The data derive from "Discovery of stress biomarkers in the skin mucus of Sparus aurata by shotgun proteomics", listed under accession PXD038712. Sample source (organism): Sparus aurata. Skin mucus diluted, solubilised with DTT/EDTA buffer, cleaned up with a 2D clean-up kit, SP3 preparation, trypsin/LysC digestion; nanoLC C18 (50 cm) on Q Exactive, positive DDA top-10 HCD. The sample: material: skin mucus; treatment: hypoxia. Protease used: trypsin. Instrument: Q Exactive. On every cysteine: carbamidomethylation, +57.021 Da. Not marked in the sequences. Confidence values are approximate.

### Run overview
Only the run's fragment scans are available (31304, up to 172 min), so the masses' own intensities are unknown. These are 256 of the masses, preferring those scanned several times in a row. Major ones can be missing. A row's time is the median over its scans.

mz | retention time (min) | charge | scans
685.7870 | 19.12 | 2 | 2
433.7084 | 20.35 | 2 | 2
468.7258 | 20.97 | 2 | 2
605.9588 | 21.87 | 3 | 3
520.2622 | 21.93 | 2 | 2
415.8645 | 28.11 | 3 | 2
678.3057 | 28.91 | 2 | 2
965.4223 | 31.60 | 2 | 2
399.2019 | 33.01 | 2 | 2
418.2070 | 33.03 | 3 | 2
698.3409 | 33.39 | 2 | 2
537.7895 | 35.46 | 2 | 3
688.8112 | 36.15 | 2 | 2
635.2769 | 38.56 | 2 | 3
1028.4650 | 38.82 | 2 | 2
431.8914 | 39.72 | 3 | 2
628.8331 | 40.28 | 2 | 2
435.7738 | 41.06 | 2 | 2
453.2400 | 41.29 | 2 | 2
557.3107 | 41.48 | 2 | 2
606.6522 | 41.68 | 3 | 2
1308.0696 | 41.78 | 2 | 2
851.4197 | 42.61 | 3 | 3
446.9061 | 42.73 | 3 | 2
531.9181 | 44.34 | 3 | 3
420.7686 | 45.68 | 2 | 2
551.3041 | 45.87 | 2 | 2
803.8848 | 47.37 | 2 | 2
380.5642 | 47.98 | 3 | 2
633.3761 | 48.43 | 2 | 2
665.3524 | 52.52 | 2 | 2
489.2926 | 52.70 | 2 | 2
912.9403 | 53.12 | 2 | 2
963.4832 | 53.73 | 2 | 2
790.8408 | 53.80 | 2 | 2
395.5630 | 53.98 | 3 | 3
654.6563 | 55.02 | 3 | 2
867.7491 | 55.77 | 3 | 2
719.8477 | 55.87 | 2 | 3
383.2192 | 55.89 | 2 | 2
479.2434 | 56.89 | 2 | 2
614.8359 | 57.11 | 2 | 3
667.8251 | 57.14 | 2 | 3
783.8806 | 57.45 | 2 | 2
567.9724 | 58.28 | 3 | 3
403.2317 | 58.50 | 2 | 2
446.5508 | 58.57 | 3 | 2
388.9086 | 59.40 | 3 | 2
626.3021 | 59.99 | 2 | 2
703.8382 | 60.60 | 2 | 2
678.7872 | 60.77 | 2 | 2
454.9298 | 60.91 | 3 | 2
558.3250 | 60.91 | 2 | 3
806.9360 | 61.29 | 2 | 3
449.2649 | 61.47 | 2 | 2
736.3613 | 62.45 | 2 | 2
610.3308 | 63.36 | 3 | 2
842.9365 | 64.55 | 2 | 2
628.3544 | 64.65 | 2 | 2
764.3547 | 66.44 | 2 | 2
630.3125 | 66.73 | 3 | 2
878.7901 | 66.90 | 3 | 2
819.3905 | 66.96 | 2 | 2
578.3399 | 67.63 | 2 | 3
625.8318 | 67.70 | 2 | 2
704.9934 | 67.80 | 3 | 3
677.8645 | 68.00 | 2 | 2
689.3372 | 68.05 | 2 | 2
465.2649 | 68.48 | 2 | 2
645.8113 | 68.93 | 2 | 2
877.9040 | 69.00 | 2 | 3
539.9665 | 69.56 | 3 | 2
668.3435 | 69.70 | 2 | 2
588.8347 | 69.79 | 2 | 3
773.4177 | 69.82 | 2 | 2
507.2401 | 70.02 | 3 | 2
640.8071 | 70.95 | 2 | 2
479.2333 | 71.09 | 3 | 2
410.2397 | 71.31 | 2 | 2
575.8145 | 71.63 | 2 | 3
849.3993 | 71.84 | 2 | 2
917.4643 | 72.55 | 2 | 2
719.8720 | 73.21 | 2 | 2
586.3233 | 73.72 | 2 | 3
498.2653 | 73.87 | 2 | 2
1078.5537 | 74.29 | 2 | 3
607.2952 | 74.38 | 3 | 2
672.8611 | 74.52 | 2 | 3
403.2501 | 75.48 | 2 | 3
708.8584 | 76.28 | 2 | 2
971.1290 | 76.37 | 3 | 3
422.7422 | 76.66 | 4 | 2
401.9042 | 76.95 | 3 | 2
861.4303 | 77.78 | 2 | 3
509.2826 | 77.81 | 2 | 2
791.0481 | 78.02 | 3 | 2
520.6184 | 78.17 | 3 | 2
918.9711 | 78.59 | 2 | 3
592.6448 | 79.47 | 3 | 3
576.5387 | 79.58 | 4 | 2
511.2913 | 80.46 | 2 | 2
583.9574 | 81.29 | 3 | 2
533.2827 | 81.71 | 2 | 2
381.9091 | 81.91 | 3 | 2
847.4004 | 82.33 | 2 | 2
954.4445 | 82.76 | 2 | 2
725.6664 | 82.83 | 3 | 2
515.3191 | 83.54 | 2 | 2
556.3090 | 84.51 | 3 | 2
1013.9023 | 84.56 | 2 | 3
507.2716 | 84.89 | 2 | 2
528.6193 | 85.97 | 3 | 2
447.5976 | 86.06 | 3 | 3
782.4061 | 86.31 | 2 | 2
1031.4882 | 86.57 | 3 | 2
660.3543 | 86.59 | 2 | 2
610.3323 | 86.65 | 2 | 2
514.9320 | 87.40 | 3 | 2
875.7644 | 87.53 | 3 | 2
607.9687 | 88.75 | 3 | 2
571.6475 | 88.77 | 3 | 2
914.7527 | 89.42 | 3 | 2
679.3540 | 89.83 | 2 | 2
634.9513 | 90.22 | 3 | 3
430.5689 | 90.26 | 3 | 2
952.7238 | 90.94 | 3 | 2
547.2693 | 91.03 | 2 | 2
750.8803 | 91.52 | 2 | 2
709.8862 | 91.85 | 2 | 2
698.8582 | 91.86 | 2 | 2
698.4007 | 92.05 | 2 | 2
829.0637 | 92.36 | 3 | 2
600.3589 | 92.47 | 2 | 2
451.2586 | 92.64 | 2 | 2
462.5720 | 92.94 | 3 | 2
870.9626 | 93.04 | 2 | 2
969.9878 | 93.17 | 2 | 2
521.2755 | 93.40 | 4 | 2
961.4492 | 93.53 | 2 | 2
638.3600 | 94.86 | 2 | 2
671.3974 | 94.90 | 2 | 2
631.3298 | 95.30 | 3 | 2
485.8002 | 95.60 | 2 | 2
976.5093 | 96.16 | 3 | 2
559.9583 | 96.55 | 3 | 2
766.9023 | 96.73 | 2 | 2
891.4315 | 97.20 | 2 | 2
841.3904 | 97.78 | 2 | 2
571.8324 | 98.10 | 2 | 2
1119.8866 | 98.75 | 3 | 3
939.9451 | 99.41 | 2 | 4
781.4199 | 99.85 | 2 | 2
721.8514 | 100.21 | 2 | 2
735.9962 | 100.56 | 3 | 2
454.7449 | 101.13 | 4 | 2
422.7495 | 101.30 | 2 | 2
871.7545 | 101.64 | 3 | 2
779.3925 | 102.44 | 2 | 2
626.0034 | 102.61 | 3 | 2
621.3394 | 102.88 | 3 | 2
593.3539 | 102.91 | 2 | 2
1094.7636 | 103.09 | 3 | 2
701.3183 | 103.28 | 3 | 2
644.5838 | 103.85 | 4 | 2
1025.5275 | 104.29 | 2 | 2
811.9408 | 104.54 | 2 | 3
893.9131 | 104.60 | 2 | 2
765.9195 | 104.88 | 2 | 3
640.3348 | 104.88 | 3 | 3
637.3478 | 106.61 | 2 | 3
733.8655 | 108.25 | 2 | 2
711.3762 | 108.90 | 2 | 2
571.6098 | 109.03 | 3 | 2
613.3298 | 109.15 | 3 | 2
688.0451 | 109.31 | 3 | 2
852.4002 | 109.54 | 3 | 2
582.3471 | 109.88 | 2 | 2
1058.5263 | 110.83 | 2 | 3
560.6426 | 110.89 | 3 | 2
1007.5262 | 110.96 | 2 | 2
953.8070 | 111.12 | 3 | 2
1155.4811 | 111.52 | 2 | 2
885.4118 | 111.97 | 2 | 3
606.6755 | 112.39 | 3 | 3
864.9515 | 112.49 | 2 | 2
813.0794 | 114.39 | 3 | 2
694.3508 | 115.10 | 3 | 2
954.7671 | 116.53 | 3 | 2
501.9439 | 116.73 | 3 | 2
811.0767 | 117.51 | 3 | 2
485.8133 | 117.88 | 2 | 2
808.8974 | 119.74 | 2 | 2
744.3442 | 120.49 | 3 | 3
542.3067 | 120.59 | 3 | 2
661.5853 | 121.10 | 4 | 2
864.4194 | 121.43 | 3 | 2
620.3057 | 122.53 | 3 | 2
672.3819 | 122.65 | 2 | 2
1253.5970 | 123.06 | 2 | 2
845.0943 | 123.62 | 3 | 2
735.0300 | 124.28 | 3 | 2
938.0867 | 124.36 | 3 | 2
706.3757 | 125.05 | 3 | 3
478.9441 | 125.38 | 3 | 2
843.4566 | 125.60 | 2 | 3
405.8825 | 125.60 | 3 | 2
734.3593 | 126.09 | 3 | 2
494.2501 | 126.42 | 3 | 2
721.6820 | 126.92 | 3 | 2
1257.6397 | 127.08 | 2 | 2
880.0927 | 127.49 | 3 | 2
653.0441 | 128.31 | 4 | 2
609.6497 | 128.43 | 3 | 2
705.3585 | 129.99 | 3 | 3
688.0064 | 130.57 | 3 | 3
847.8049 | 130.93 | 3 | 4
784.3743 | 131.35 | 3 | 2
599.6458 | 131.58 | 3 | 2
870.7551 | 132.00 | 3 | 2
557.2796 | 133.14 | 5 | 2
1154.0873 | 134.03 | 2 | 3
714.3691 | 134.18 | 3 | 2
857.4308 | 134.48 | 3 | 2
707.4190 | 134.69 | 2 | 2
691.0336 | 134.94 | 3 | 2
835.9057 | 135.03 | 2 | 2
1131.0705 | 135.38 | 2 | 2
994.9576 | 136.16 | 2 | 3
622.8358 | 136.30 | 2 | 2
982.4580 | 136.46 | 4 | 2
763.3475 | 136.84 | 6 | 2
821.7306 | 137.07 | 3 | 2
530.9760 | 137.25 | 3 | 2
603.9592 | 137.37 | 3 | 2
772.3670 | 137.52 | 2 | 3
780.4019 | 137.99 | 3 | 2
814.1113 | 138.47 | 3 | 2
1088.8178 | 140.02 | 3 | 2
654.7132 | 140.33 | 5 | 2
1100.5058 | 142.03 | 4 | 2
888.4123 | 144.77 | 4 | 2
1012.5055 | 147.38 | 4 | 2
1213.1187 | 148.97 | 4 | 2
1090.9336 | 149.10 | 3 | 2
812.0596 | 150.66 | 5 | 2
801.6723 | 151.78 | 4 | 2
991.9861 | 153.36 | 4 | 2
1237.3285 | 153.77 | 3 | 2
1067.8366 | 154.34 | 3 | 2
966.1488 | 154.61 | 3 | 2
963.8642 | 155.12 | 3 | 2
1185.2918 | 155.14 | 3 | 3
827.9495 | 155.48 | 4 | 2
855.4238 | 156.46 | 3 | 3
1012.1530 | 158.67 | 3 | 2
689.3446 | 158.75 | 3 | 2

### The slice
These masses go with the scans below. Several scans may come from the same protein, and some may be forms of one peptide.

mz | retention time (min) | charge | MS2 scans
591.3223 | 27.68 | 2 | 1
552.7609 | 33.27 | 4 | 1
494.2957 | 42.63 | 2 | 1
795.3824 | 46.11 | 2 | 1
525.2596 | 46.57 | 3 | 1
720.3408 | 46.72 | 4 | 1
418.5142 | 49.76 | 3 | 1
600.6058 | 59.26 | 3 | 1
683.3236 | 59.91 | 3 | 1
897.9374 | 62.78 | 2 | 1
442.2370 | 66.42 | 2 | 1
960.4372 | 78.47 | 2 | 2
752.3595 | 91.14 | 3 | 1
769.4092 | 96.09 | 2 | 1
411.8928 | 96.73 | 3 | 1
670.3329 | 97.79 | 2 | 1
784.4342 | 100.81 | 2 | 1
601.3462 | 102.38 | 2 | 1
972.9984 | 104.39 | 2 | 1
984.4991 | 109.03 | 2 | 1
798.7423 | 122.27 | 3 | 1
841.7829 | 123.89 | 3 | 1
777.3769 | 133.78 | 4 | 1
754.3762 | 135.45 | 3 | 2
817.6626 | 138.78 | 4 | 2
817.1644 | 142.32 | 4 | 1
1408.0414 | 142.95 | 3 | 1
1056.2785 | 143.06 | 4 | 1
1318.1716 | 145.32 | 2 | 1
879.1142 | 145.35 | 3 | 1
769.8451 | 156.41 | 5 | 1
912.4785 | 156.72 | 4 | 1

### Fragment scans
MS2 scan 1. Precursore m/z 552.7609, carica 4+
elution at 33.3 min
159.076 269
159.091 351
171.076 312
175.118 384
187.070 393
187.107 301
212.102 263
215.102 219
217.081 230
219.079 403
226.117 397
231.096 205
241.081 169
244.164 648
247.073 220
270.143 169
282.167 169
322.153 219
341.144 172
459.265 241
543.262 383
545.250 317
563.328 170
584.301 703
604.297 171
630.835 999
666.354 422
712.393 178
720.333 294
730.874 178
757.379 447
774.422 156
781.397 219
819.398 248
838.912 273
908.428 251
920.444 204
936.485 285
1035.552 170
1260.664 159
Interpretation: ADVDMDTEAPQVSHKPGGEPK
Confidence in the match: almost certain
Not ruled out: none
Identified fragments: 159.076 is a2+, 187.070 is b2+, 187.107 is y3++, 212.102 is PGG internal, 215.102 is DV internal, 217.081 is DT internal, 219.079 is DM-CO internal, 226.117 is PQ internal, 231.096 is TE internal, 244.164 is y2+, 247.073 is DM internal, 341.144 is PGGE internal, 584.301 is y6+, 630.835 is y12++, 666.354 is y13++, 712.393 is y7+, 730.874 is y14++, 781.397 is y15++, 838.912 is y16++, 936.485 is y9+, 1035.552 is y10+, 1260.664 is y12+

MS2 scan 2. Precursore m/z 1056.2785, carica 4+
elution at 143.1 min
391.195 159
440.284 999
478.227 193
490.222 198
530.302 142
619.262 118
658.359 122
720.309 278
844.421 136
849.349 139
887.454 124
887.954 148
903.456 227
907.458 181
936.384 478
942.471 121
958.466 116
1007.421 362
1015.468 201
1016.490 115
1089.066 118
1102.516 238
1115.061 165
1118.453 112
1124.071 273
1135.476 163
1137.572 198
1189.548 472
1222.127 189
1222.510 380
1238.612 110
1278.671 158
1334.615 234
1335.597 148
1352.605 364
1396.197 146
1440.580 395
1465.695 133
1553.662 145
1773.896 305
Interpretation: YNISPQPR[Deamidated]ETAHLSPIPLSGSPVLLISMSQASETENDNK
Confidence in the match: less likely
Not ruled out: YNISPQ[Deamidated]PRETAHLSPIPLSGSPVLLISMSQASETENDNK (less likely)
Positional isomers that this scan does not fully resolve.
Identified fragments for the leading candidate: 391.195 is b3+, 478.227 is b4+, 490.222 is y4+, 619.262 is y5+, 720.309 is y6+, 849.349 is y7+, 903.456 is b16++, 936.384 is y8+, 1007.421 is y9+, 1115.061 is b21-H2O++, 1118.453 is y10-NH3+, 1124.071 is b21++, 1135.476 is y10+, 1222.127 is b23++, 1222.510 is y11+, 1278.671 is b24++, 1440.580 is y13+, 1553.662 is y14+

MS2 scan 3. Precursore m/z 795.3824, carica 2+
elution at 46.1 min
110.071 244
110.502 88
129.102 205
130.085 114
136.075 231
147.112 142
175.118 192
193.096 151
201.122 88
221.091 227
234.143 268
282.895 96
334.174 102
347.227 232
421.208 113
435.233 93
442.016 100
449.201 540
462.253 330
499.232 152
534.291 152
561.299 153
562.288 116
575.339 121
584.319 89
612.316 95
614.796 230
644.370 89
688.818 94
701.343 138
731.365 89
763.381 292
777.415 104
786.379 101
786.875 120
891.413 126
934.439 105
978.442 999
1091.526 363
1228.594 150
Interpretation: LTM[Oxidation]HISQSDAESVR
Confidence in the match: highly likely
Not ruled out: none
Identified fragments: 110.071 is H immonium, 175.118 is y1+, 201.122 is IS internal, 334.174 is a3+, 435.233 is b4-CH4SO+, 499.232 is b4+, 561.299 is y5+, 584.319 is a5+, 612.316 is b5+, 614.796 is y11++, 763.381 is parent-CH4SO++, 786.379 is parent-H2O++, 786.875 is parent-NH3++, 891.413 is y8+, 978.442 is y9+, 1091.526 is y10+, 1228.594 is y11+

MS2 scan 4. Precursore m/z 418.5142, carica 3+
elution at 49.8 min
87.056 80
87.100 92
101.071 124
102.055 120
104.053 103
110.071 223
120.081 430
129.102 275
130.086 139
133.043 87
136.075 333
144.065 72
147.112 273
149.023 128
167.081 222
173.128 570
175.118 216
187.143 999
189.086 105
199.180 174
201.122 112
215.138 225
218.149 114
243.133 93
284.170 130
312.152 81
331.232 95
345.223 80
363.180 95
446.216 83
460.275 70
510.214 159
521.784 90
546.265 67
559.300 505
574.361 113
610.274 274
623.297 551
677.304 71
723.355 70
Interpretation: SLDTCMFDHK
Confidence in the match: almost certain
Not ruled out: none
Identified fragments: 104.053 is M immonium, 110.071 is H immonium, 120.081 is F immonium, 129.102 is y1-H2O+, 130.086 is y1-NH3+, 133.043 is C(cam) immonium, 147.112 is y1+, 173.128 is a2+, 201.122 is b2+, 284.170 is y2+, 546.265 is y4+, 677.304 is y5+

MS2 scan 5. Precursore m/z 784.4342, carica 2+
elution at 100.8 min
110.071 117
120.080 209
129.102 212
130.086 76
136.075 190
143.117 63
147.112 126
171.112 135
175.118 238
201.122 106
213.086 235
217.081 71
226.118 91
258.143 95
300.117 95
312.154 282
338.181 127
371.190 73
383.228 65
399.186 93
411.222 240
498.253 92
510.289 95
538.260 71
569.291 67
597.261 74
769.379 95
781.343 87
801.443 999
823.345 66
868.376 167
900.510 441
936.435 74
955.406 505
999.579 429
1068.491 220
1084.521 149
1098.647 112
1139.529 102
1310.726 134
Interpretation: VASPDVVVPTLDTVR
Confidence in the match: highly likely
Not ruled out: none
Identified fragments: 143.117 is a2+, 171.112 is b2+, 175.118 is y1+, 258.143 is b3+, 300.117 is SPD internal, 312.154 is PDV internal, 399.186 is SPDV internal, 411.222 is PDVV internal, 510.289 is PDVVV internal, 569.291 is b6+, 801.443 is y7+, 900.510 is y8+, 999.579 is y9+, 1098.647 is y10+, 1310.726 is y12+

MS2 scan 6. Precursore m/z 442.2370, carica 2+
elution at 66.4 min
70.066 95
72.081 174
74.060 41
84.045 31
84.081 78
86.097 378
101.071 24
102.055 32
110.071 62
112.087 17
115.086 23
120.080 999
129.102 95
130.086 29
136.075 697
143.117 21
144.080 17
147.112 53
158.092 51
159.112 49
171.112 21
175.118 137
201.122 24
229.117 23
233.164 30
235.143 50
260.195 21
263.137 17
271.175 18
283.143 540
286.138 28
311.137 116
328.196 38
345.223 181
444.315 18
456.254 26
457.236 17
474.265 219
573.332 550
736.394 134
Interpretation: FYVEGLR
Confidence in the match: almost certain
Not ruled out: none
Identified fragments: 72.081 is V immonium, 84.045 is E-H2O immonium, 86.097 is L/I immonium, 102.055 is E immonium, 112.087 is R-NH3 immonium, 120.080 is F immonium, 136.075 is Y immonium, 143.117 is GL-CO internal, 158.092 is y1-NH3+, 171.112 is GL internal, 175.118 is y1+, 201.122 is VE-CO internal, 229.117 is VE internal, 235.143 is YV-CO internal, 263.137 is YV internal, 271.175 is y2-NH3+, 283.143 is a2+, 286.138 is VEG internal, 311.137 is b2+, 328.196 is y3-NH3+, 345.223 is y3+, 456.254 is y4-H2O+, 457.236 is y4-NH3+, 474.265 is y4+, 573.332 is y5+, 736.394 is y6+

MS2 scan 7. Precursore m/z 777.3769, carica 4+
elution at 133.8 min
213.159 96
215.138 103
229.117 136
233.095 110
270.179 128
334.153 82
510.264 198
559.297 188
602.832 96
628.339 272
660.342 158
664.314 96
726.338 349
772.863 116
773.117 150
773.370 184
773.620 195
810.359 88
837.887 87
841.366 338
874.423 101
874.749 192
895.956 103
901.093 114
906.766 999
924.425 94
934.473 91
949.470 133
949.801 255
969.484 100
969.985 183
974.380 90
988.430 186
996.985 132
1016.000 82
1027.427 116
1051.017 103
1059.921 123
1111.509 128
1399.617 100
Interpretation: EMKPPFRPAVARPDDTFYFDSEFTSR
Confidence in the match: highly likely
Not ruled out: none
Identified fragments: 233.095 is a2+, 510.264 is y4+, 726.338 is y6+, 772.863 is parent-H2O++++, 773.117 is parent-NH3++++, 773.370 is parent-NH3++++ isotope, 773.620 is parent-NH3++++ 2nd isotope, 841.366 is y7+, 874.423 is y22+++, 895.956 is b16-H2O++, 906.766 is y23+++, 949.470 is y24+++, 949.801 is y24+++ isotope, 969.484 is b17-H2O++, 969.985 is b17-NH3++, 988.430 is y8+, 1051.017 is b18-H2O++, 1399.617 is y11+

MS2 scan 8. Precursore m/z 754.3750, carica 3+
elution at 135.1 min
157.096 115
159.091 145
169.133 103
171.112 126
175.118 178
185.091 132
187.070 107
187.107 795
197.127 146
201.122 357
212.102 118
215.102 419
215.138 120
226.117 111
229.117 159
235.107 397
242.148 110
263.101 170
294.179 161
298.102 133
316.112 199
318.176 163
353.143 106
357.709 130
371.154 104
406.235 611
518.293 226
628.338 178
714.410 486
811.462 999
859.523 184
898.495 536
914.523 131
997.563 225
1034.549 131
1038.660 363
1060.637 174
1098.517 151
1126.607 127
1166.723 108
Interpretation: DVSSLDSFGNLEVSPPVTVNGK
Confidence in the match: highly likely
Not ruled out: none
Identified fragments: 157.096 is SP-CO internal, 169.133 is PV-CO internal, 185.091 is SP internal, 187.107 is a2+, 197.127 is PV internal, 201.122 is SL internal, 215.102 is b2+, 229.117 is LD internal, 235.107 is SF internal, 294.179 is PPV internal, 318.176 is y3+, 357.709 is y7++, 371.154 is b4-H2O+, 406.235 is y8++, 518.293 is y5+, 714.410 is y7+, 811.462 is y8+, 898.495 is y9+, 997.563 is y10+, 1126.607 is y11+

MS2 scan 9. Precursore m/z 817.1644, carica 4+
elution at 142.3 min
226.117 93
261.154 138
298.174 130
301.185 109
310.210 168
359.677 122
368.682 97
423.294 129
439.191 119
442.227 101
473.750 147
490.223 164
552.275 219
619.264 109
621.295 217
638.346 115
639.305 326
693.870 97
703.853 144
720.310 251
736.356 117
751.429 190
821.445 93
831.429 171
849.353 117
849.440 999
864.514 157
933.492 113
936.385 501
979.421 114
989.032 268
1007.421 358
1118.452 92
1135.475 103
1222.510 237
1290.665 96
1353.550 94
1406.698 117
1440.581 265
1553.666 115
Interpretation: ETAHLSPIPLSGSPVLLISMSQASETENDNK
Confidence in the match: almost certain
Not ruled out: none
Identified fragments: 261.154 is y2+, 298.174 is LSP internal, 310.210 is PVL internal, 359.677 is b7-H2O++, 368.682 is b7++, 423.294 is PVLL internal, 439.191 is b4+, 442.227 is PLSGS internal, 473.750 is b9++, 490.223 is y4+, 552.275 is b5+, 619.264 is y5+, 621.295 is b6-H2O+, 639.305 is b6+, 720.310 is y6+, 736.356 is b7+, 821.445 is a8+, 831.429 is b8-H2O+, 849.353 is y7+, 849.440 is b8+, 936.385 is y8+, 1007.421 is y9+, 1118.452 is y10-NH3+, 1135.475 is y10+, 1222.510 is y11+, 1290.665 is b13+, 1353.550 is y12+, 1440.581 is y13+, 1553.666 is y14+

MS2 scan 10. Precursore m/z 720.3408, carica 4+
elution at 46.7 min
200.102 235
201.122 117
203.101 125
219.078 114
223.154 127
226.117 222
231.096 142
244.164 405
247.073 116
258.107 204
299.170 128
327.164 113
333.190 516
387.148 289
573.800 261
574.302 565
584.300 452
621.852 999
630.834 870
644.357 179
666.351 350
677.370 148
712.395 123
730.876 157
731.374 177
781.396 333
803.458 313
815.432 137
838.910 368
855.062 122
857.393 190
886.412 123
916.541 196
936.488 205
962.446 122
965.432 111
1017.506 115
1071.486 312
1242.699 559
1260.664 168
Against scan 1, this peptide measures about 670.32 Da heavier. The peaks in common include that scan's y7+, y9+, y12+, y12++, y13++, y14++, y15++ and y16++. Moved by the same mass: scan 1's b2+ to 857.393 (b8+ here).
Interpretation: GQIEDKADVDMDTEAPQVSHKPGGEPK
Confidence in the match: highly likely
Not ruled out: none
Identified fragments: 203.101 is TE-CO internal, 219.078 is DM-CO internal, 226.117 is PQ internal, 231.096 is TE internal, 244.164 is y2+, 247.073 is DM internal, 299.170 is b3+, 327.164 is b6-H2O++, 573.800 is y11-NH3++, 584.300 is y6+, 630.834 is y12++, 666.351 is y13++, 677.370 is PQVSHK internal, 712.395 is y7+, 730.876 is y14++, 731.374 is y14++ isotope, 781.396 is y15++, 838.910 is y16++, 857.393 is b8+, 936.488 is y9+, 1071.486 is b10+, 1260.664 is y12+

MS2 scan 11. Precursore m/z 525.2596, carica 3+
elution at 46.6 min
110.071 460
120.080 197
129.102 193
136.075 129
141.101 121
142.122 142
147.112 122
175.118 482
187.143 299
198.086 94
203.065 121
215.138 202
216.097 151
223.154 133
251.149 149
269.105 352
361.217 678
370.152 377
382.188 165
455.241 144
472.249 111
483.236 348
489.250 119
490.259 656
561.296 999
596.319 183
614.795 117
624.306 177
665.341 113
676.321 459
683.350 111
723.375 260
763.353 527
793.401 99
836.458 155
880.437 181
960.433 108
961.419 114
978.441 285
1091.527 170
Against scan 3, this peptide measures about 15.99 Da lighter. Shared peaks include that scan's y1+, y5+, y9+, y10+ and y11++. Moved by the same mass: that scan's b4+ to 483.236, b5+ to 596.319.
Interpretation: LTMHISQSDAESVR
Confidence in the match: almost certain
Not ruled out: none
Identified fragments: 110.071 is H immonium, 175.118 is y1+, 187.143 is a2+, 198.086 is SQ-H2O internal, 203.065 is SD internal, 215.138 is b2+, 216.097 is SQ internal, 223.154 is HI-CO internal, 251.149 is HI internal, 269.105 is MH internal, 361.217 is y3+, 370.152 is TMH internal, 382.188 is MHI internal, 455.241 is a4+, 472.249 is y4-H2O+, 483.236 is b4+, 490.259 is y4+, 561.296 is y5+, 596.319 is b5+, 614.795 is y11++, 665.341 is b6-H2O+, 676.321 is y6+, 683.350 is b6+, 763.353 is y7+, 793.401 is b7-H2O+, 880.437 is b8-H2O+, 960.433 is y9-H2O+, 961.419 is y9-NH3+, 978.441 is y9+, 1091.527 is y10+

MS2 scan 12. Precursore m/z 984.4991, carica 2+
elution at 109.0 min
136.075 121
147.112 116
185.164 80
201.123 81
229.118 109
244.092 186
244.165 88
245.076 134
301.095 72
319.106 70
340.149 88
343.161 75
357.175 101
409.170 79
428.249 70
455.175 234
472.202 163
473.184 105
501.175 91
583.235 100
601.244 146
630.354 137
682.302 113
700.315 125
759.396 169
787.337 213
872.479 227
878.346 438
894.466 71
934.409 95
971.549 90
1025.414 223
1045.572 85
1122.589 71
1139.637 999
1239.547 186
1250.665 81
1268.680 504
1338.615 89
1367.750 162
Interpretation: EDLDQVEPAVIEAQNAVK
Confidence in the match: almost certain
Not ruled out: none
Identified fragments: 147.112 is y1+, 201.123 is DL-CO internal, 229.118 is DL internal, 244.092 is DQ internal, 245.076 is b2+, 340.149 is b3-H2O+, 343.161 is DQV internal, 357.175 is LDQ internal, 455.175 is b4-H2O+, 472.202 is DLDQ internal, 473.184 is b4+, 583.235 is b5-H2O+, 601.244 is b5+, 630.354 is y6+, 682.302 is b6-H2O+, 700.315 is b6+, 759.396 is y7+, 872.479 is y8+, 971.549 is y9+, 1139.637 is y11+, 1250.665 is y12-H2O+, 1268.680 is y12+, 1367.750 is y13+
Likely co-fragmented peptide: GCTM[Oxidation]YVTLFPCNECAK [z=2] - 319.106 is b3+, 878.346 is y7+, 1025.414 is y8+, 1239.547 is y10+, 1338.615 is y11+

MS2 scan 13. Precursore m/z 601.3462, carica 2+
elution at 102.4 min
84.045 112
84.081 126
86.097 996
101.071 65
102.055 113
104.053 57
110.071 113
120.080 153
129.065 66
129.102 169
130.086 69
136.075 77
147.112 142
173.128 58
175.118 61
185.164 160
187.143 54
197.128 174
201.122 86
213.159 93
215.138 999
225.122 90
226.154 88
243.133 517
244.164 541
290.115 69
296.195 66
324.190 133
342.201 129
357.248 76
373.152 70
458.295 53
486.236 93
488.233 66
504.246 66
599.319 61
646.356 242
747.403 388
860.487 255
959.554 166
Interpretation: EIVLTGMTLPK
Confidence in the match: almost certain
Not ruled out: none
Identified fragments: 84.045 is E-H2O immonium, 84.081 is K-NH3 immonium, 86.097 is L/I immonium, 102.055 is a1+, 104.053 is M immonium, 129.102 is y1-H2O+, 130.086 is y1-NH3+, 147.112 is y1+, 185.164 is IV-CO internal, 213.159 is IV internal, 215.138 is a2+, 225.122 is b2-H2O+, 226.154 is y2-H2O+, 243.133 is b2+, 244.164 is y2+, 290.115 is TGM internal, 324.190 is b3-H2O+, 342.201 is b3+, 357.248 is y3+, 458.295 is y4+, 646.356 is y6+, 747.403 is y7+, 860.487 is y8+, 959.554 is y9+

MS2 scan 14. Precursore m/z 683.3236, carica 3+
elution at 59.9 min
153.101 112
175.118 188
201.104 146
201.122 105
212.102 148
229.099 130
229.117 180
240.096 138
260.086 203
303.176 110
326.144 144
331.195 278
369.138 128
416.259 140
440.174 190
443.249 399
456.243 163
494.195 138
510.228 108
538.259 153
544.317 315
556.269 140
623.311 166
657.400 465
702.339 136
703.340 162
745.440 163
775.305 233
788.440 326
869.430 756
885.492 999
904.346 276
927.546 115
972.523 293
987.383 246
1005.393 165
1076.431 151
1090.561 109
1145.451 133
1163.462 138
Interpretation: KGTDDEEETASPMLQIQR
Confidence in the match: almost certain
Not ruled out: none
Identified fragments: 175.118 is y1+, 201.104 is PM-CO internal, 229.099 is PM internal, 303.176 is y2+, 416.259 is y3+, 443.249 is y7++, 494.195 is b9-H2O++, 544.317 is y4+, 657.400 is y5+, 775.305 is b7+, 788.440 is y6+, 885.492 is y7+, 904.346 is b8+, 972.523 is y8+, 987.383 is b9-H2O+, 1005.393 is b9+, 1076.431 is b10+, 1145.451 is b11-H2O+, 1163.462 is b11+

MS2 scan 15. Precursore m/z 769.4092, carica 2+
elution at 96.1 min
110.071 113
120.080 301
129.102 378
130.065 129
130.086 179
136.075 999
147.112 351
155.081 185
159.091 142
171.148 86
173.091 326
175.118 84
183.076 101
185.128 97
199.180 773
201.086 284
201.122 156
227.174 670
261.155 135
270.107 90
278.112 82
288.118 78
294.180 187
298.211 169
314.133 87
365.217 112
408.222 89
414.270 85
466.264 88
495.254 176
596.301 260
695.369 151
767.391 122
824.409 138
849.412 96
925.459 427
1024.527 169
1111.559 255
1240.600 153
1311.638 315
Interpretation: LLAESVTEVTSFNK
Confidence in the match: almost certain
Not ruled out: none
Identified fragments: 120.080 is F immonium, 129.102 is y1-H2O+, 130.086 is y1-NH3+, 147.112 is y1+, 173.091 is AE-CO internal, 183.076 is AE-H2O internal, 185.128 is LA internal, 199.180 is a2+, 201.086 is AE internal, 201.122 is VT internal, 227.174 is b2+, 261.155 is y2+, 270.107 is AES-H2O internal, 288.118 is AES internal, 298.211 is b3+, 408.222 is y3+, 495.254 is y4+, 596.301 is y5+, 695.369 is y6+, 824.409 is y7+, 925.459 is y8+, 1024.527 is y9+, 1111.559 is y10+, 1240.600 is y11+, 1311.638 is y12+

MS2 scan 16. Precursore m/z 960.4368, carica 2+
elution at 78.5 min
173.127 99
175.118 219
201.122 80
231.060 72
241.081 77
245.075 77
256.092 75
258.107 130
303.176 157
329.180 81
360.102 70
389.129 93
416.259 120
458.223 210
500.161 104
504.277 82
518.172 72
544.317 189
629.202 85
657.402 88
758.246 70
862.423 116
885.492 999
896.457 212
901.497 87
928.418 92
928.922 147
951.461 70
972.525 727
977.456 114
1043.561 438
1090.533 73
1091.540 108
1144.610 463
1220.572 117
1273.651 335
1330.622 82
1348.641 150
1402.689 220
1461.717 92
Against scan 14, this peptide measures about 128.09 Da lighter. The peaks in common include scan 14's y1+, y2+, y3+, y4+, y5+, y7+ and y8+.
Interpretation: GTDDEEETASPMLQIQR
Confidence in the match: almost certain
Not ruled out: none
Identified fragments: 175.118 is y1+, 231.060 is DD internal, 245.075 is DE internal, 256.092 is b3-H2O+, 303.176 is y2+, 360.102 is DDE internal, 389.129 is b4+, 416.259 is y3+, 500.161 is b5-H2O+, 518.172 is b5+, 544.317 is y4+, 629.202 is b6-H2O+, 657.402 is y5+, 758.246 is b7-H2O+, 885.492 is y7+, 972.525 is y8+, 1043.561 is y9+, 1144.610 is y10+, 1273.651 is y11+, 1402.689 is y12+
Likely co-fragmented peptide: SLQEIQELDKDDESLR [z=2] - 201.122 is b2+, 329.180 is b3+, 458.223 is b4+, 504.277 is y4+, 862.423 is y7+, 977.456 is y8+, 1090.533 is y9+

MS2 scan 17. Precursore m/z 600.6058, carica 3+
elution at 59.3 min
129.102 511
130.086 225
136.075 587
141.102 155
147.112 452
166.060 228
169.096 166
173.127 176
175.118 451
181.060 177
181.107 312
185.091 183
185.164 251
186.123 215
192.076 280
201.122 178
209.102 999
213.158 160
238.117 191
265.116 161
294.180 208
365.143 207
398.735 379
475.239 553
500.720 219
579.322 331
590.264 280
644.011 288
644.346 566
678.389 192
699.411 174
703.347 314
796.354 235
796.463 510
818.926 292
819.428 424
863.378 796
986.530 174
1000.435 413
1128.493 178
Interpretation: AHNSYVQHCIDWNR
Confidence in the match: almost certain
Not ruled out: none
Identified fragments: 136.075 is Y immonium, 175.118 is y1+, 181.107 is a2+, 209.102 is b2+, 365.143 is NSY internal, 475.239 is y3+, 500.720 is y7++, 590.264 is y4+, 703.347 is y5+, 796.354 is y12++, 863.378 is y6+, 1000.435 is y7+, 1128.493 is y8+

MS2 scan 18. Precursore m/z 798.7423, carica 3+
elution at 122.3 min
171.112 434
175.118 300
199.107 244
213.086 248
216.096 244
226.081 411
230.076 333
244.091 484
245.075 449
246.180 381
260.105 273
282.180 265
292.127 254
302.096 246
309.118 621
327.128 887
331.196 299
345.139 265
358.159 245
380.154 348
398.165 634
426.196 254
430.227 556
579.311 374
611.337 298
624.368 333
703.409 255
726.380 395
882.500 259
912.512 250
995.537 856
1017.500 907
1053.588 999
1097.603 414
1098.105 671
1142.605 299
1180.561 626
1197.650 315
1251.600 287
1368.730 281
Interpretation: VCDDAAPALLTDVPLGDLKPGEK
Confidence in the match: about even
Not ruled out: none
Identified fragments: 260.105 is b2+, 430.227 is y4+, 1053.588 is y10+, 1368.730 is y13+
Likely co-fragmented peptide: ENTAYYQFFADVK [z=2] - 244.091 is b2+, 246.180 is y2+, 345.139 is b3+, 579.311 is y5+, 726.380 is y6+, 1017.500 is y8+, 1180.561 is y9+, 1251.600 is y10+

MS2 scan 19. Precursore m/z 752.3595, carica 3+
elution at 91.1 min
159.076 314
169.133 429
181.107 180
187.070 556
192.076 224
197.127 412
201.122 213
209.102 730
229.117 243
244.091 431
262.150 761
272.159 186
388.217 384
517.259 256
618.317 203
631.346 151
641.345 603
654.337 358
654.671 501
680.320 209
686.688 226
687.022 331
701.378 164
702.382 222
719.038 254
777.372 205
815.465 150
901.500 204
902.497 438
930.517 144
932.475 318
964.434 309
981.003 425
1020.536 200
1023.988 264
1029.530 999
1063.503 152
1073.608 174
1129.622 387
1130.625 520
Compared with scan 17, the neutral mass is about 455.26 Da heavier. The peaks in common include scan 17's b2+. Moved by the same mass, divided by the ion's charge: that scan's y3+ to 930.517 (y7+ here), y12++ to 1023.988 (y16++ here).
Interpretation: AHNSYVQHCIDWNRDVLK
Confidence in the match: about even
Not ruled out: LSAM[Oxidation]SKDSNSDNSSISKPQSR (less likely)
More than one peptide fits the precursor and some of the fragments.
Identified fragments for the leading candidate: 181.107 is a2+, 209.102 is b2+, 930.517 is y7+, 1023.988 is y16++
Likely co-fragmented peptide: DAGEGGLSLAIEGPSK [z=2] - 187.070 is b2+, 244.091 is b3+, 388.217 is y4+, 517.259 is y5+, 701.378 is y7+, 901.500 is y9+

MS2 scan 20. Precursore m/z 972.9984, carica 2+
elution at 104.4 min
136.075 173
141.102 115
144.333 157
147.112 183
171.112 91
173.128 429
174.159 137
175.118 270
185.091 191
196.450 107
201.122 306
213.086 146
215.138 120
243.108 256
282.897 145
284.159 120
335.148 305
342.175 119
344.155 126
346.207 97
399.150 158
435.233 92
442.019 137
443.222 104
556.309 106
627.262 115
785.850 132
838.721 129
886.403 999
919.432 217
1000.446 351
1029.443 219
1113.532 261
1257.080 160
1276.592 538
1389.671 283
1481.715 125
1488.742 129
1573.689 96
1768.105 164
Interpretation: ITNQVIYLNPPIEDCR
Confidence in the match: almost certain
Not ruled out: none
Identified fragments: 136.075 is Y immonium, 175.118 is y1+, 215.138 is b2+, 243.108 is NQ internal, 335.148 is y2+, 342.175 is NQV internal, 344.155 is TNQ internal, 443.222 is TNQV internal, 556.309 is b5+, 886.403 is y7+, 1000.446 is y8+, 1113.532 is y9+, 1276.592 is y10+, 1389.671 is y11+, 1488.742 is y12+

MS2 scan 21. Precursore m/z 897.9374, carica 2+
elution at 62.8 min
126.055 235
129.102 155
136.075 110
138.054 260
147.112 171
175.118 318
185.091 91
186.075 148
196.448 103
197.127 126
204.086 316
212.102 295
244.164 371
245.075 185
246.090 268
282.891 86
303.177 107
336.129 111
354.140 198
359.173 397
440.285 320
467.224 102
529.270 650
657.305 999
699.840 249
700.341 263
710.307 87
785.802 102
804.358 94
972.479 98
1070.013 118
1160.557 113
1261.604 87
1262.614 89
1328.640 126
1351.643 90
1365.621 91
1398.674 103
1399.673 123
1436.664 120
Interpretation: ESHLNELNITDPEQR
Confidence in the match: almost certain
Not ruled out: none
Identified fragments: 175.118 is y1+, 303.177 is y2+, 336.129 is b3-H2O+, 354.140 is b3+, 467.224 is b4+, 529.270 is y4+, 710.307 is b6+, 972.479 is y8+, 1328.640 is y11+

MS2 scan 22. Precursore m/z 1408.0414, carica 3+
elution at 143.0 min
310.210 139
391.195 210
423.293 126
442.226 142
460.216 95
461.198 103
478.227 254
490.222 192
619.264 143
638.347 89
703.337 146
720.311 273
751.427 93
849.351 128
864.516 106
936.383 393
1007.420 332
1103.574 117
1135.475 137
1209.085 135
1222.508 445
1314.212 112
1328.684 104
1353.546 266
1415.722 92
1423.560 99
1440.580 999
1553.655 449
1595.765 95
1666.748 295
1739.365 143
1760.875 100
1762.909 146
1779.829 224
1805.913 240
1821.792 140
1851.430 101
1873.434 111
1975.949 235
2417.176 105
Relative to scan 9, this peptide measures about 956.47 Da heavier. Recurring here: scan 9's y7+, y8+, y9+, y10+, y11+, y12+, y13+ and y14+. Moved by the same mass: that scan's b6+ to 1595.765 (b14+ here), b8+ to 1805.913 (b16+ here).
Interpretation: YNISPQPR[Deamidated]ETAHLSPIPLSGSPVLLISMSQASETENDNK
Confidence in the match: highly likely
Not ruled out: none
Identified fragments: 310.210 is PVL internal, 391.195 is b3+, 423.293 is PVLL internal, 442.226 is PLSGS internal, 460.216 is b4-H2O+, 461.198 is b4-NH3+, 478.227 is b4+, 490.222 is y4+, 619.264 is y5+, 703.337 is b6+, 720.311 is y6+, 849.351 is y7+, 936.383 is y8+, 1007.420 is y9+, 1135.475 is y10+, 1209.085 is y23++, 1222.508 is y11+, 1353.546 is y12+, 1423.560 is y13-NH3+, 1440.580 is y13+, 1553.655 is y14+, 1595.765 is b14+, 1666.748 is y15+, 1779.829 is y16+, 1805.913 is b16+, 1975.949 is y18+, 2417.176 is y23+

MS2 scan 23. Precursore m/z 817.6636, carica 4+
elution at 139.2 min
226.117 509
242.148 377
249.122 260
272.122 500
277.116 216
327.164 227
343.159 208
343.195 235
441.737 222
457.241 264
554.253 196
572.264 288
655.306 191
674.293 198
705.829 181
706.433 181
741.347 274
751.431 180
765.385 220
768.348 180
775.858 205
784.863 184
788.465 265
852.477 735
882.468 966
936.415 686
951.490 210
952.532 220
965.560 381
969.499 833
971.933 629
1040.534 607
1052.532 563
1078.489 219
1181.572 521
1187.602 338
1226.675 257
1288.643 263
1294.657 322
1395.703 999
Interpretation: SRQELEQHSVDTASTSDAVNFITYVQTLK
Confidence in the match: highly likely
Not ruled out: none
Identified fragments: 343.195 is QTL internal, 655.306 is b11++, 705.829 is b12++, 741.347 is b13++, 751.431 is y6+, 768.348 is b21+++, 775.858 is b14-H2O++, 784.863 is b14++, 852.477 is y7+, 936.415 is b17++, 965.560 is y8+, 971.933 is b18++, 1078.489 is b20++, 1226.675 is y10+

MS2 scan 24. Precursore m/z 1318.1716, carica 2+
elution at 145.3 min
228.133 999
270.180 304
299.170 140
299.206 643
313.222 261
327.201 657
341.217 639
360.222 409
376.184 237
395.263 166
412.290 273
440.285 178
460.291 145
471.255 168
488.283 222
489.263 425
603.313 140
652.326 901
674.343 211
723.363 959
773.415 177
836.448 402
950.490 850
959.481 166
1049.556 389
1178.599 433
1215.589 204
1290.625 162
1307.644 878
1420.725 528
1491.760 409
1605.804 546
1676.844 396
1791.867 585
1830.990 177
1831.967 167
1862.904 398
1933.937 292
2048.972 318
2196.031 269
Interpretation: VAGVLFDAADANAIEEVNLAYENVK
Confidence in the match: almost certain
Not ruled out: none
Identified fragments: 228.133 is b3+, 270.180 is GVL internal, 299.170 is NAI internal, 299.206 is a4+, 327.201 is b4+, 341.217 is AGVL internal, 360.222 is y3+, 376.184 is LFD internal, 412.290 is a5+, 440.285 is b5+, 471.255 is y4-H2O+, 489.263 is y4+, 652.326 is y5+, 723.363 is y6+, 773.415 is b8+, 836.448 is y7+, 950.490 is y8+, 959.481 is b10+, 1049.556 is y9+, 1178.599 is y10+, 1215.589 is b13+, 1290.625 is y11-NH3+, 1307.644 is y11+, 1420.725 is y12+, 1491.760 is y13+, 1605.804 is y14+, 1676.844 is y15+, 1791.867 is y16+, 1862.904 is y17+, 1933.937 is y18+, 2048.972 is y19+, 2196.031 is y20+

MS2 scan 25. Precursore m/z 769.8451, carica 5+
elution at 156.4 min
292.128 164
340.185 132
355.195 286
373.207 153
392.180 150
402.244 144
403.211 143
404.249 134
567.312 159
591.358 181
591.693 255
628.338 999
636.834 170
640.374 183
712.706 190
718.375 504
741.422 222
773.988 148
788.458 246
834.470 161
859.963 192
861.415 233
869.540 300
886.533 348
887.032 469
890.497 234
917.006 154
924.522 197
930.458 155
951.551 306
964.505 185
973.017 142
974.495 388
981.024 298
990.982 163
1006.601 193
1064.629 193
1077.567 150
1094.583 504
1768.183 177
Interpretation: KIAELEMGLLHLQQNIEIPEISLLIHPIITNIAK
Confidence in the match: about even
Not ruled out: none
Identified fragments: 591.358 is y16+++, 591.693 is y16+++ isotope, 859.963 is b15++, 869.540 is y8+, 886.533 is y16++, 887.032 is y16++ isotope, 981.024 is b17++, 1006.601 is y9+

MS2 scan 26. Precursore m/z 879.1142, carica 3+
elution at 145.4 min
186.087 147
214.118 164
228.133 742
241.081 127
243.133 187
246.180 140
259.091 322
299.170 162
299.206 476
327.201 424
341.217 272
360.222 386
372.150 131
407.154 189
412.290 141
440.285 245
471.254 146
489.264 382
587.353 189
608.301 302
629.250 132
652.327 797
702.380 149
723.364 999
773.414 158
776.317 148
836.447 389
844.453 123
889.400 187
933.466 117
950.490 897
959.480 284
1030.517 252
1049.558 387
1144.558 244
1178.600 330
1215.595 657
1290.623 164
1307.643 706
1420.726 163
The same neutral mass as scan 24, at another charge and at about the same time. Recurring here: that scan's y5+, y6+, y7+, y8+, y9+, y10+, y11+ and y12+.
Interpretation: VAGVLFDAADANAIEEVNLAYENVK
Confidence in the match: almost certain
Not ruled out: none
Identified fragments: 186.087 is AN internal, 214.118 is VN internal, 228.133 is b3+, 241.081 is EE-H2O internal, 243.133 is IE internal, 246.180 is y2+, 259.091 is EE internal, 299.170 is NAI internal, 299.206 is a4+, 327.201 is b4+, 341.217 is AGVL internal, 360.222 is y3+, 372.150 is ADAN internal, 407.154 is YEN internal, 412.290 is a5+, 440.285 is b5+, 471.254 is y4-H2O+, 489.264 is y4+, 587.353 is b6+, 652.327 is y5+, 702.380 is b7+, 723.364 is y6+, 773.414 is b8+, 836.447 is y7+, 844.453 is b9+, 933.466 is y8-NH3+, 950.490 is y8+, 959.480 is b10+, 1030.517 is b11+, 1049.558 is y9+, 1144.558 is b12+, 1178.600 is y10+, 1215.595 is b13+, 1290.623 is y11-NH3+, 1307.643 is y11+, 1420.726 is y12+

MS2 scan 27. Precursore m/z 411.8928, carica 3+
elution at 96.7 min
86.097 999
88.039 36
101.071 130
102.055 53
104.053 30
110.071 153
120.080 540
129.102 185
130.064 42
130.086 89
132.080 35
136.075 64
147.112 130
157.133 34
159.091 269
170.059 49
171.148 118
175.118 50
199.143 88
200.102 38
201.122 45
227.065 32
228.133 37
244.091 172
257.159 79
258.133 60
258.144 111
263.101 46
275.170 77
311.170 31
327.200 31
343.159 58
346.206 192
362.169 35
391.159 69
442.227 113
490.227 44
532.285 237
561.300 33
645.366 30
Interpretation: VVQDFLWAQK
Confidence in the match: almost certain
Not ruled out: none
Identified fragments: 86.097 is L/I immonium, 88.039 is D immonium, 101.071 is Q immonium, 120.080 is F immonium, 129.102 is y1-H2O+, 130.086 is y1-NH3+, 147.112 is y1+, 159.091 is W immonium, 171.148 is a2+, 199.143 is b2+, 200.102 is AQ internal, 228.133 is VQ internal, 244.091 is QD internal, 257.159 is y2-H2O+, 258.133 is y4-NH3++, 258.144 is y2-NH3+, 263.101 is DF internal, 275.170 is y2+, 327.200 is b3+, 343.159 is VQD internal, 346.206 is y3+, 391.159 is QDF internal, 442.227 is b4+, 490.227 is VQDF internal, 532.285 is y4+, 645.366 is y5+

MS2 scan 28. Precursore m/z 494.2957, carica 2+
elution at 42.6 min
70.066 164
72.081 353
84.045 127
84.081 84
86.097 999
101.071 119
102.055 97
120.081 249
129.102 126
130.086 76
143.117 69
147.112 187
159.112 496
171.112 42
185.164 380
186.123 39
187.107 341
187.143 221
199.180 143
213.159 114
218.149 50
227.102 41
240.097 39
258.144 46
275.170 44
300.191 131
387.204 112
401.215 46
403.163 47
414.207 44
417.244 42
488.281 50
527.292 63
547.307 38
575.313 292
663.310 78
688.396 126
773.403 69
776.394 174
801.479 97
Interpretation: SVLISAGNVK
Confidence in the match: almost certain
Not ruled out: none
Identified fragments: 72.081 is V immonium, 84.081 is K-NH3 immonium, 86.097 is L/I immonium, 129.102 is y1-H2O+, 130.086 is y1-NH3+, 147.112 is y1+, 159.112 is a2+, 185.164 is VL-CO internal, 187.107 is b2+, 213.159 is VL internal, 300.191 is b3+, 417.244 is y4+, 488.281 is y5+, 575.313 is y6+, 688.396 is y7+, 801.479 is y8+

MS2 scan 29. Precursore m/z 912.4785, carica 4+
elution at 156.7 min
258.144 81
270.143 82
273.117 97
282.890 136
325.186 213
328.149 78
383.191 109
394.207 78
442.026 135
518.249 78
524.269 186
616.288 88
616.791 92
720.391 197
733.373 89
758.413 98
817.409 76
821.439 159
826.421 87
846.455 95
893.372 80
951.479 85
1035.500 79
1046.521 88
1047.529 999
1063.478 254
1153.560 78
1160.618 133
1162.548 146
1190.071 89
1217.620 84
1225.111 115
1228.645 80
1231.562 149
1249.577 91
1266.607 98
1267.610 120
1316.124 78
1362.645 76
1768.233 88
Interpretation: FPDRDFDGLVSISLSLLEPINSALPETPIFTDK
Confidence in the match: highly likely
Not ruled out: none
Identified fragments: 273.117 is NSA internal, 325.186 is PIN internal, 328.149 is PET internal, 524.269 is y9++, 616.288 is b11-H2O++, 616.791 is b11-H2O++ isotope, 720.391 is y6+, 821.439 is y7+, 893.372 is b7+, 1047.529 is y9+, 1063.478 is b9+, 1160.618 is y10+, 1162.548 is b10+, 1231.562 is b11-H2O+, 1249.577 is b11+

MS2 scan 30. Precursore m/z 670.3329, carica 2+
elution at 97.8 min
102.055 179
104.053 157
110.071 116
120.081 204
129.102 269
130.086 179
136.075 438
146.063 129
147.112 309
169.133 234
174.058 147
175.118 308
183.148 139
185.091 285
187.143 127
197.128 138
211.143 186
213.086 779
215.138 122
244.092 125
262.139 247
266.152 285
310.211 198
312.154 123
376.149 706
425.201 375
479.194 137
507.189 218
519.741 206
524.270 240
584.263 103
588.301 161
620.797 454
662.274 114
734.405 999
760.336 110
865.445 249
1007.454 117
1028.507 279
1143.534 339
Interpretation: VPDYMPIVYDK
Confidence in the match: almost certain
Not ruled out: none
Identified fragments: 104.053 is M immonium, 129.102 is y1-H2O+, 130.086 is y1-NH3+, 136.075 is Y immonium, 147.112 is y1+, 169.133 is a2+, 183.148 is PI-CO internal, 185.091 is PD-CO internal, 197.128 is b2+, 211.143 is PI internal, 213.086 is PD internal, 262.139 is y2+, 310.211 is PIV internal, 312.154 is b3+, 376.149 is PDY internal, 425.201 is y3+, 507.189 is PDYM internal, 524.270 is y4+, 588.301 is PIVYD internal, 620.797 is y10++, 734.405 is y6+, 865.445 is y7+, 1028.507 is y8+, 1143.534 is y9+

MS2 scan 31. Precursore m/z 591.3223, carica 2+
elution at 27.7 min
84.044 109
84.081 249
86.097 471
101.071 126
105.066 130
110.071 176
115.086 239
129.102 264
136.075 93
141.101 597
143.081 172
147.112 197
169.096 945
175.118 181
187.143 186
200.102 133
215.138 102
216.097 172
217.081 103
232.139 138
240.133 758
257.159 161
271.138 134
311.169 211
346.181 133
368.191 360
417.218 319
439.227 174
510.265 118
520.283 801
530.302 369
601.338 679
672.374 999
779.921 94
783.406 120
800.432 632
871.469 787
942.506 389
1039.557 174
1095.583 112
Interpretation: TLMALSIYGGR
Confidence in the match: more likely than not
Not ruled out: none
Identified fragments: 86.097 is L/I immonium, 136.075 is Y immonium, 175.118 is y1+, 187.143 is a2+, 215.138 is b2+, 232.139 is y2+, 346.181 is b3+, 417.218 is b4+, 530.302 is b5+

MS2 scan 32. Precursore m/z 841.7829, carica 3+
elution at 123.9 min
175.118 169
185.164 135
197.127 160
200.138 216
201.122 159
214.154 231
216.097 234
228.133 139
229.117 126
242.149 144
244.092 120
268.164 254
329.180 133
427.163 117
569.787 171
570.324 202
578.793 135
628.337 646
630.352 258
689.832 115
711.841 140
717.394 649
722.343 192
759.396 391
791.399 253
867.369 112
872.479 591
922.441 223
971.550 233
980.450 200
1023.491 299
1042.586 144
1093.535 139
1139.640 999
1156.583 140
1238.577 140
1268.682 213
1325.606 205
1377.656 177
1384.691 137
Against scan 12, this peptide measures about 555.34 Da heavier. The peaks in common include scan 12's y6+, y7+, y8+, y9+, y11+ and y12+. Shifted by that mass: scan 12's b5+ to 1156.583 (b10+ here).
Interpretation: QLSVKEDLDQVEPAVIEAQNAVK
Confidence in the match: highly likely
Not ruled out: none
Identified fragments: 200.138 is QV-CO internal, 201.122 is LS internal, 214.154 is a2+, 216.097 is DQ-CO internal, 228.133 is QV internal, 229.117 is DL internal, 242.149 is b2+, 244.092 is DQ internal, 268.164 is PAV internal, 329.180 is b3+, 569.787 is b10-H2O++, 570.324 is y11++, 578.793 is b10++, 628.337 is b11++, 630.352 is y6+, 759.396 is y7+, 872.479 is y8+, 971.550 is y9+, 1042.586 is y10+, 1139.640 is y11+, 1156.583 is b10+, 1268.682 is y12+, 1384.691 is b12+

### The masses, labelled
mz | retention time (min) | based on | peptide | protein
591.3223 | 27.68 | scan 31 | TLMALSIYGGR (uncertain) | DYNC1H1, if the peptide is right
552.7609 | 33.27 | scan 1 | ADVDMDTEAPQVSHKPGGEPK | DYNC1H1
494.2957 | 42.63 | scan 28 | SVLISAGNVK | DYNC1H1
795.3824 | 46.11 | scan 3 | LTM[Oxidation]HISQSDAESVR | PADI1
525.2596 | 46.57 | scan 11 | LTMHISQSDAESVR | PADI1
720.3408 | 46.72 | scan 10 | GQIEDKADVDMDTEAPQVSHKPGGEPK | DYNC1H1
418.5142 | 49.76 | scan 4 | SLDTCMFDHK | DYNC1H1
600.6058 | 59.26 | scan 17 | AHNSYVQHCIDWNR | PADI1
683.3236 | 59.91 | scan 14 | KGTDDEEETASPMLQIQR | DYNC1H1
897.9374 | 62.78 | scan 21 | ESHLNELNITDPEQR | SASH3
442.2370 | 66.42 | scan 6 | FYVEGLR | PADI1
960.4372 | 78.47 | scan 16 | GTDDEEETASPMLQIQR | DYNC1H1
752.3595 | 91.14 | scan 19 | AHNSYVQHCIDWNRDVLK (uncertain) | PADI1, if the peptide is right
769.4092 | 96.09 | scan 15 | LLAESVTEVTSFNK | DYNC1H1
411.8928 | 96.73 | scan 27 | VVQDFLWAQK | PADI1
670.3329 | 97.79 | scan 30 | VPDYMPIVYDK | DYNC1H1
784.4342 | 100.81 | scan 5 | VASPDVVVPTLDTVR | DYNC1H1
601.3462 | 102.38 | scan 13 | EIVLTGMTLPK | DYNC1H1
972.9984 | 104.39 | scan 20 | ITNQVIYLNPPIEDCR | DYNC1H1
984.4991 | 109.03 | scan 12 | EDLDQVEPAVIEAQNAVK | DYNC1H1
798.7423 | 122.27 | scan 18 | VCDDAAPALLTDVPLGDLKPGEK (uncertain) | TRAPPC11, if the peptide is right
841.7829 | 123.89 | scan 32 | QLSVKEDLDQVEPAVIEAQNAVK | DYNC1H1
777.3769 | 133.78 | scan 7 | EMKPPFRPAVARPDDTFYFDSEFTSR | RPS6KA1
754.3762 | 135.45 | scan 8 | DVSSLDSFGNLEVSPPVTVNGK | PADI1
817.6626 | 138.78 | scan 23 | SRQELEQHSVDTASTSDAVNFITYVQTLK | DYNC1H1
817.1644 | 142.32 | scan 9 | ETAHLSPIPLSGSPVLLISMSQASETENDNK | PADI1
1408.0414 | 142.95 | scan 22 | YNISPQPR[Deamidated]ETAHLSPIPLSGSPVLLISMSQASETENDNK | PADI1
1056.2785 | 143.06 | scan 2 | YNISPQPR[Deamidated]ETAHLSPIPLSGSPVLLISMSQASETENDNK (only a guess) | PADI1, if the peptide is right
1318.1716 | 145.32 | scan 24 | VAGVLFDAADANAIEEVNLAYENVK | DYNC1H1
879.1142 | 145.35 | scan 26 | VAGVLFDAADANAIEEVNLAYENVK | DYNC1H1
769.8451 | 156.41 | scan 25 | KIAELEMGLLHLQQNIEIPEISLLIHPIITNIAK (uncertain) | DYNC1H1, if the peptide is right
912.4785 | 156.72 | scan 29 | FPDRDFDGLVSISLSLLEPINSALPETPIFTDK | PADI1

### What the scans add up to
- Scans 1, 4, 5, 10, 12, 13, 14, 15, 16, 20, 23, 24, 26, 28, 30 and 32: 15 peptides of Cytoplasmic dynein 1 heavy chain 1 (DYNC1H1, A0A671V6I0). These scans cover residues 505-529, 861-870, 926-952, 962-977, 1147-1175, 1714-1727, 2092-2101, 2396-2413, 2558-2572, 3118-3128, 3271-3293 and 3909-3919 of its 4640 residues. Scans 25 and 31 may belong here too.
- Scans 3, 6, 8, 9, 11, 17, 22, 27 and 29: 8 peptides of protein-arginine deiminase (PADI1, A0A671YIK1). These scans cover residues 71-109, 216-229, 277-316, 428-449, 474-483 and 565-578 of its 696 residues. Scans 2 and 19 may belong here too.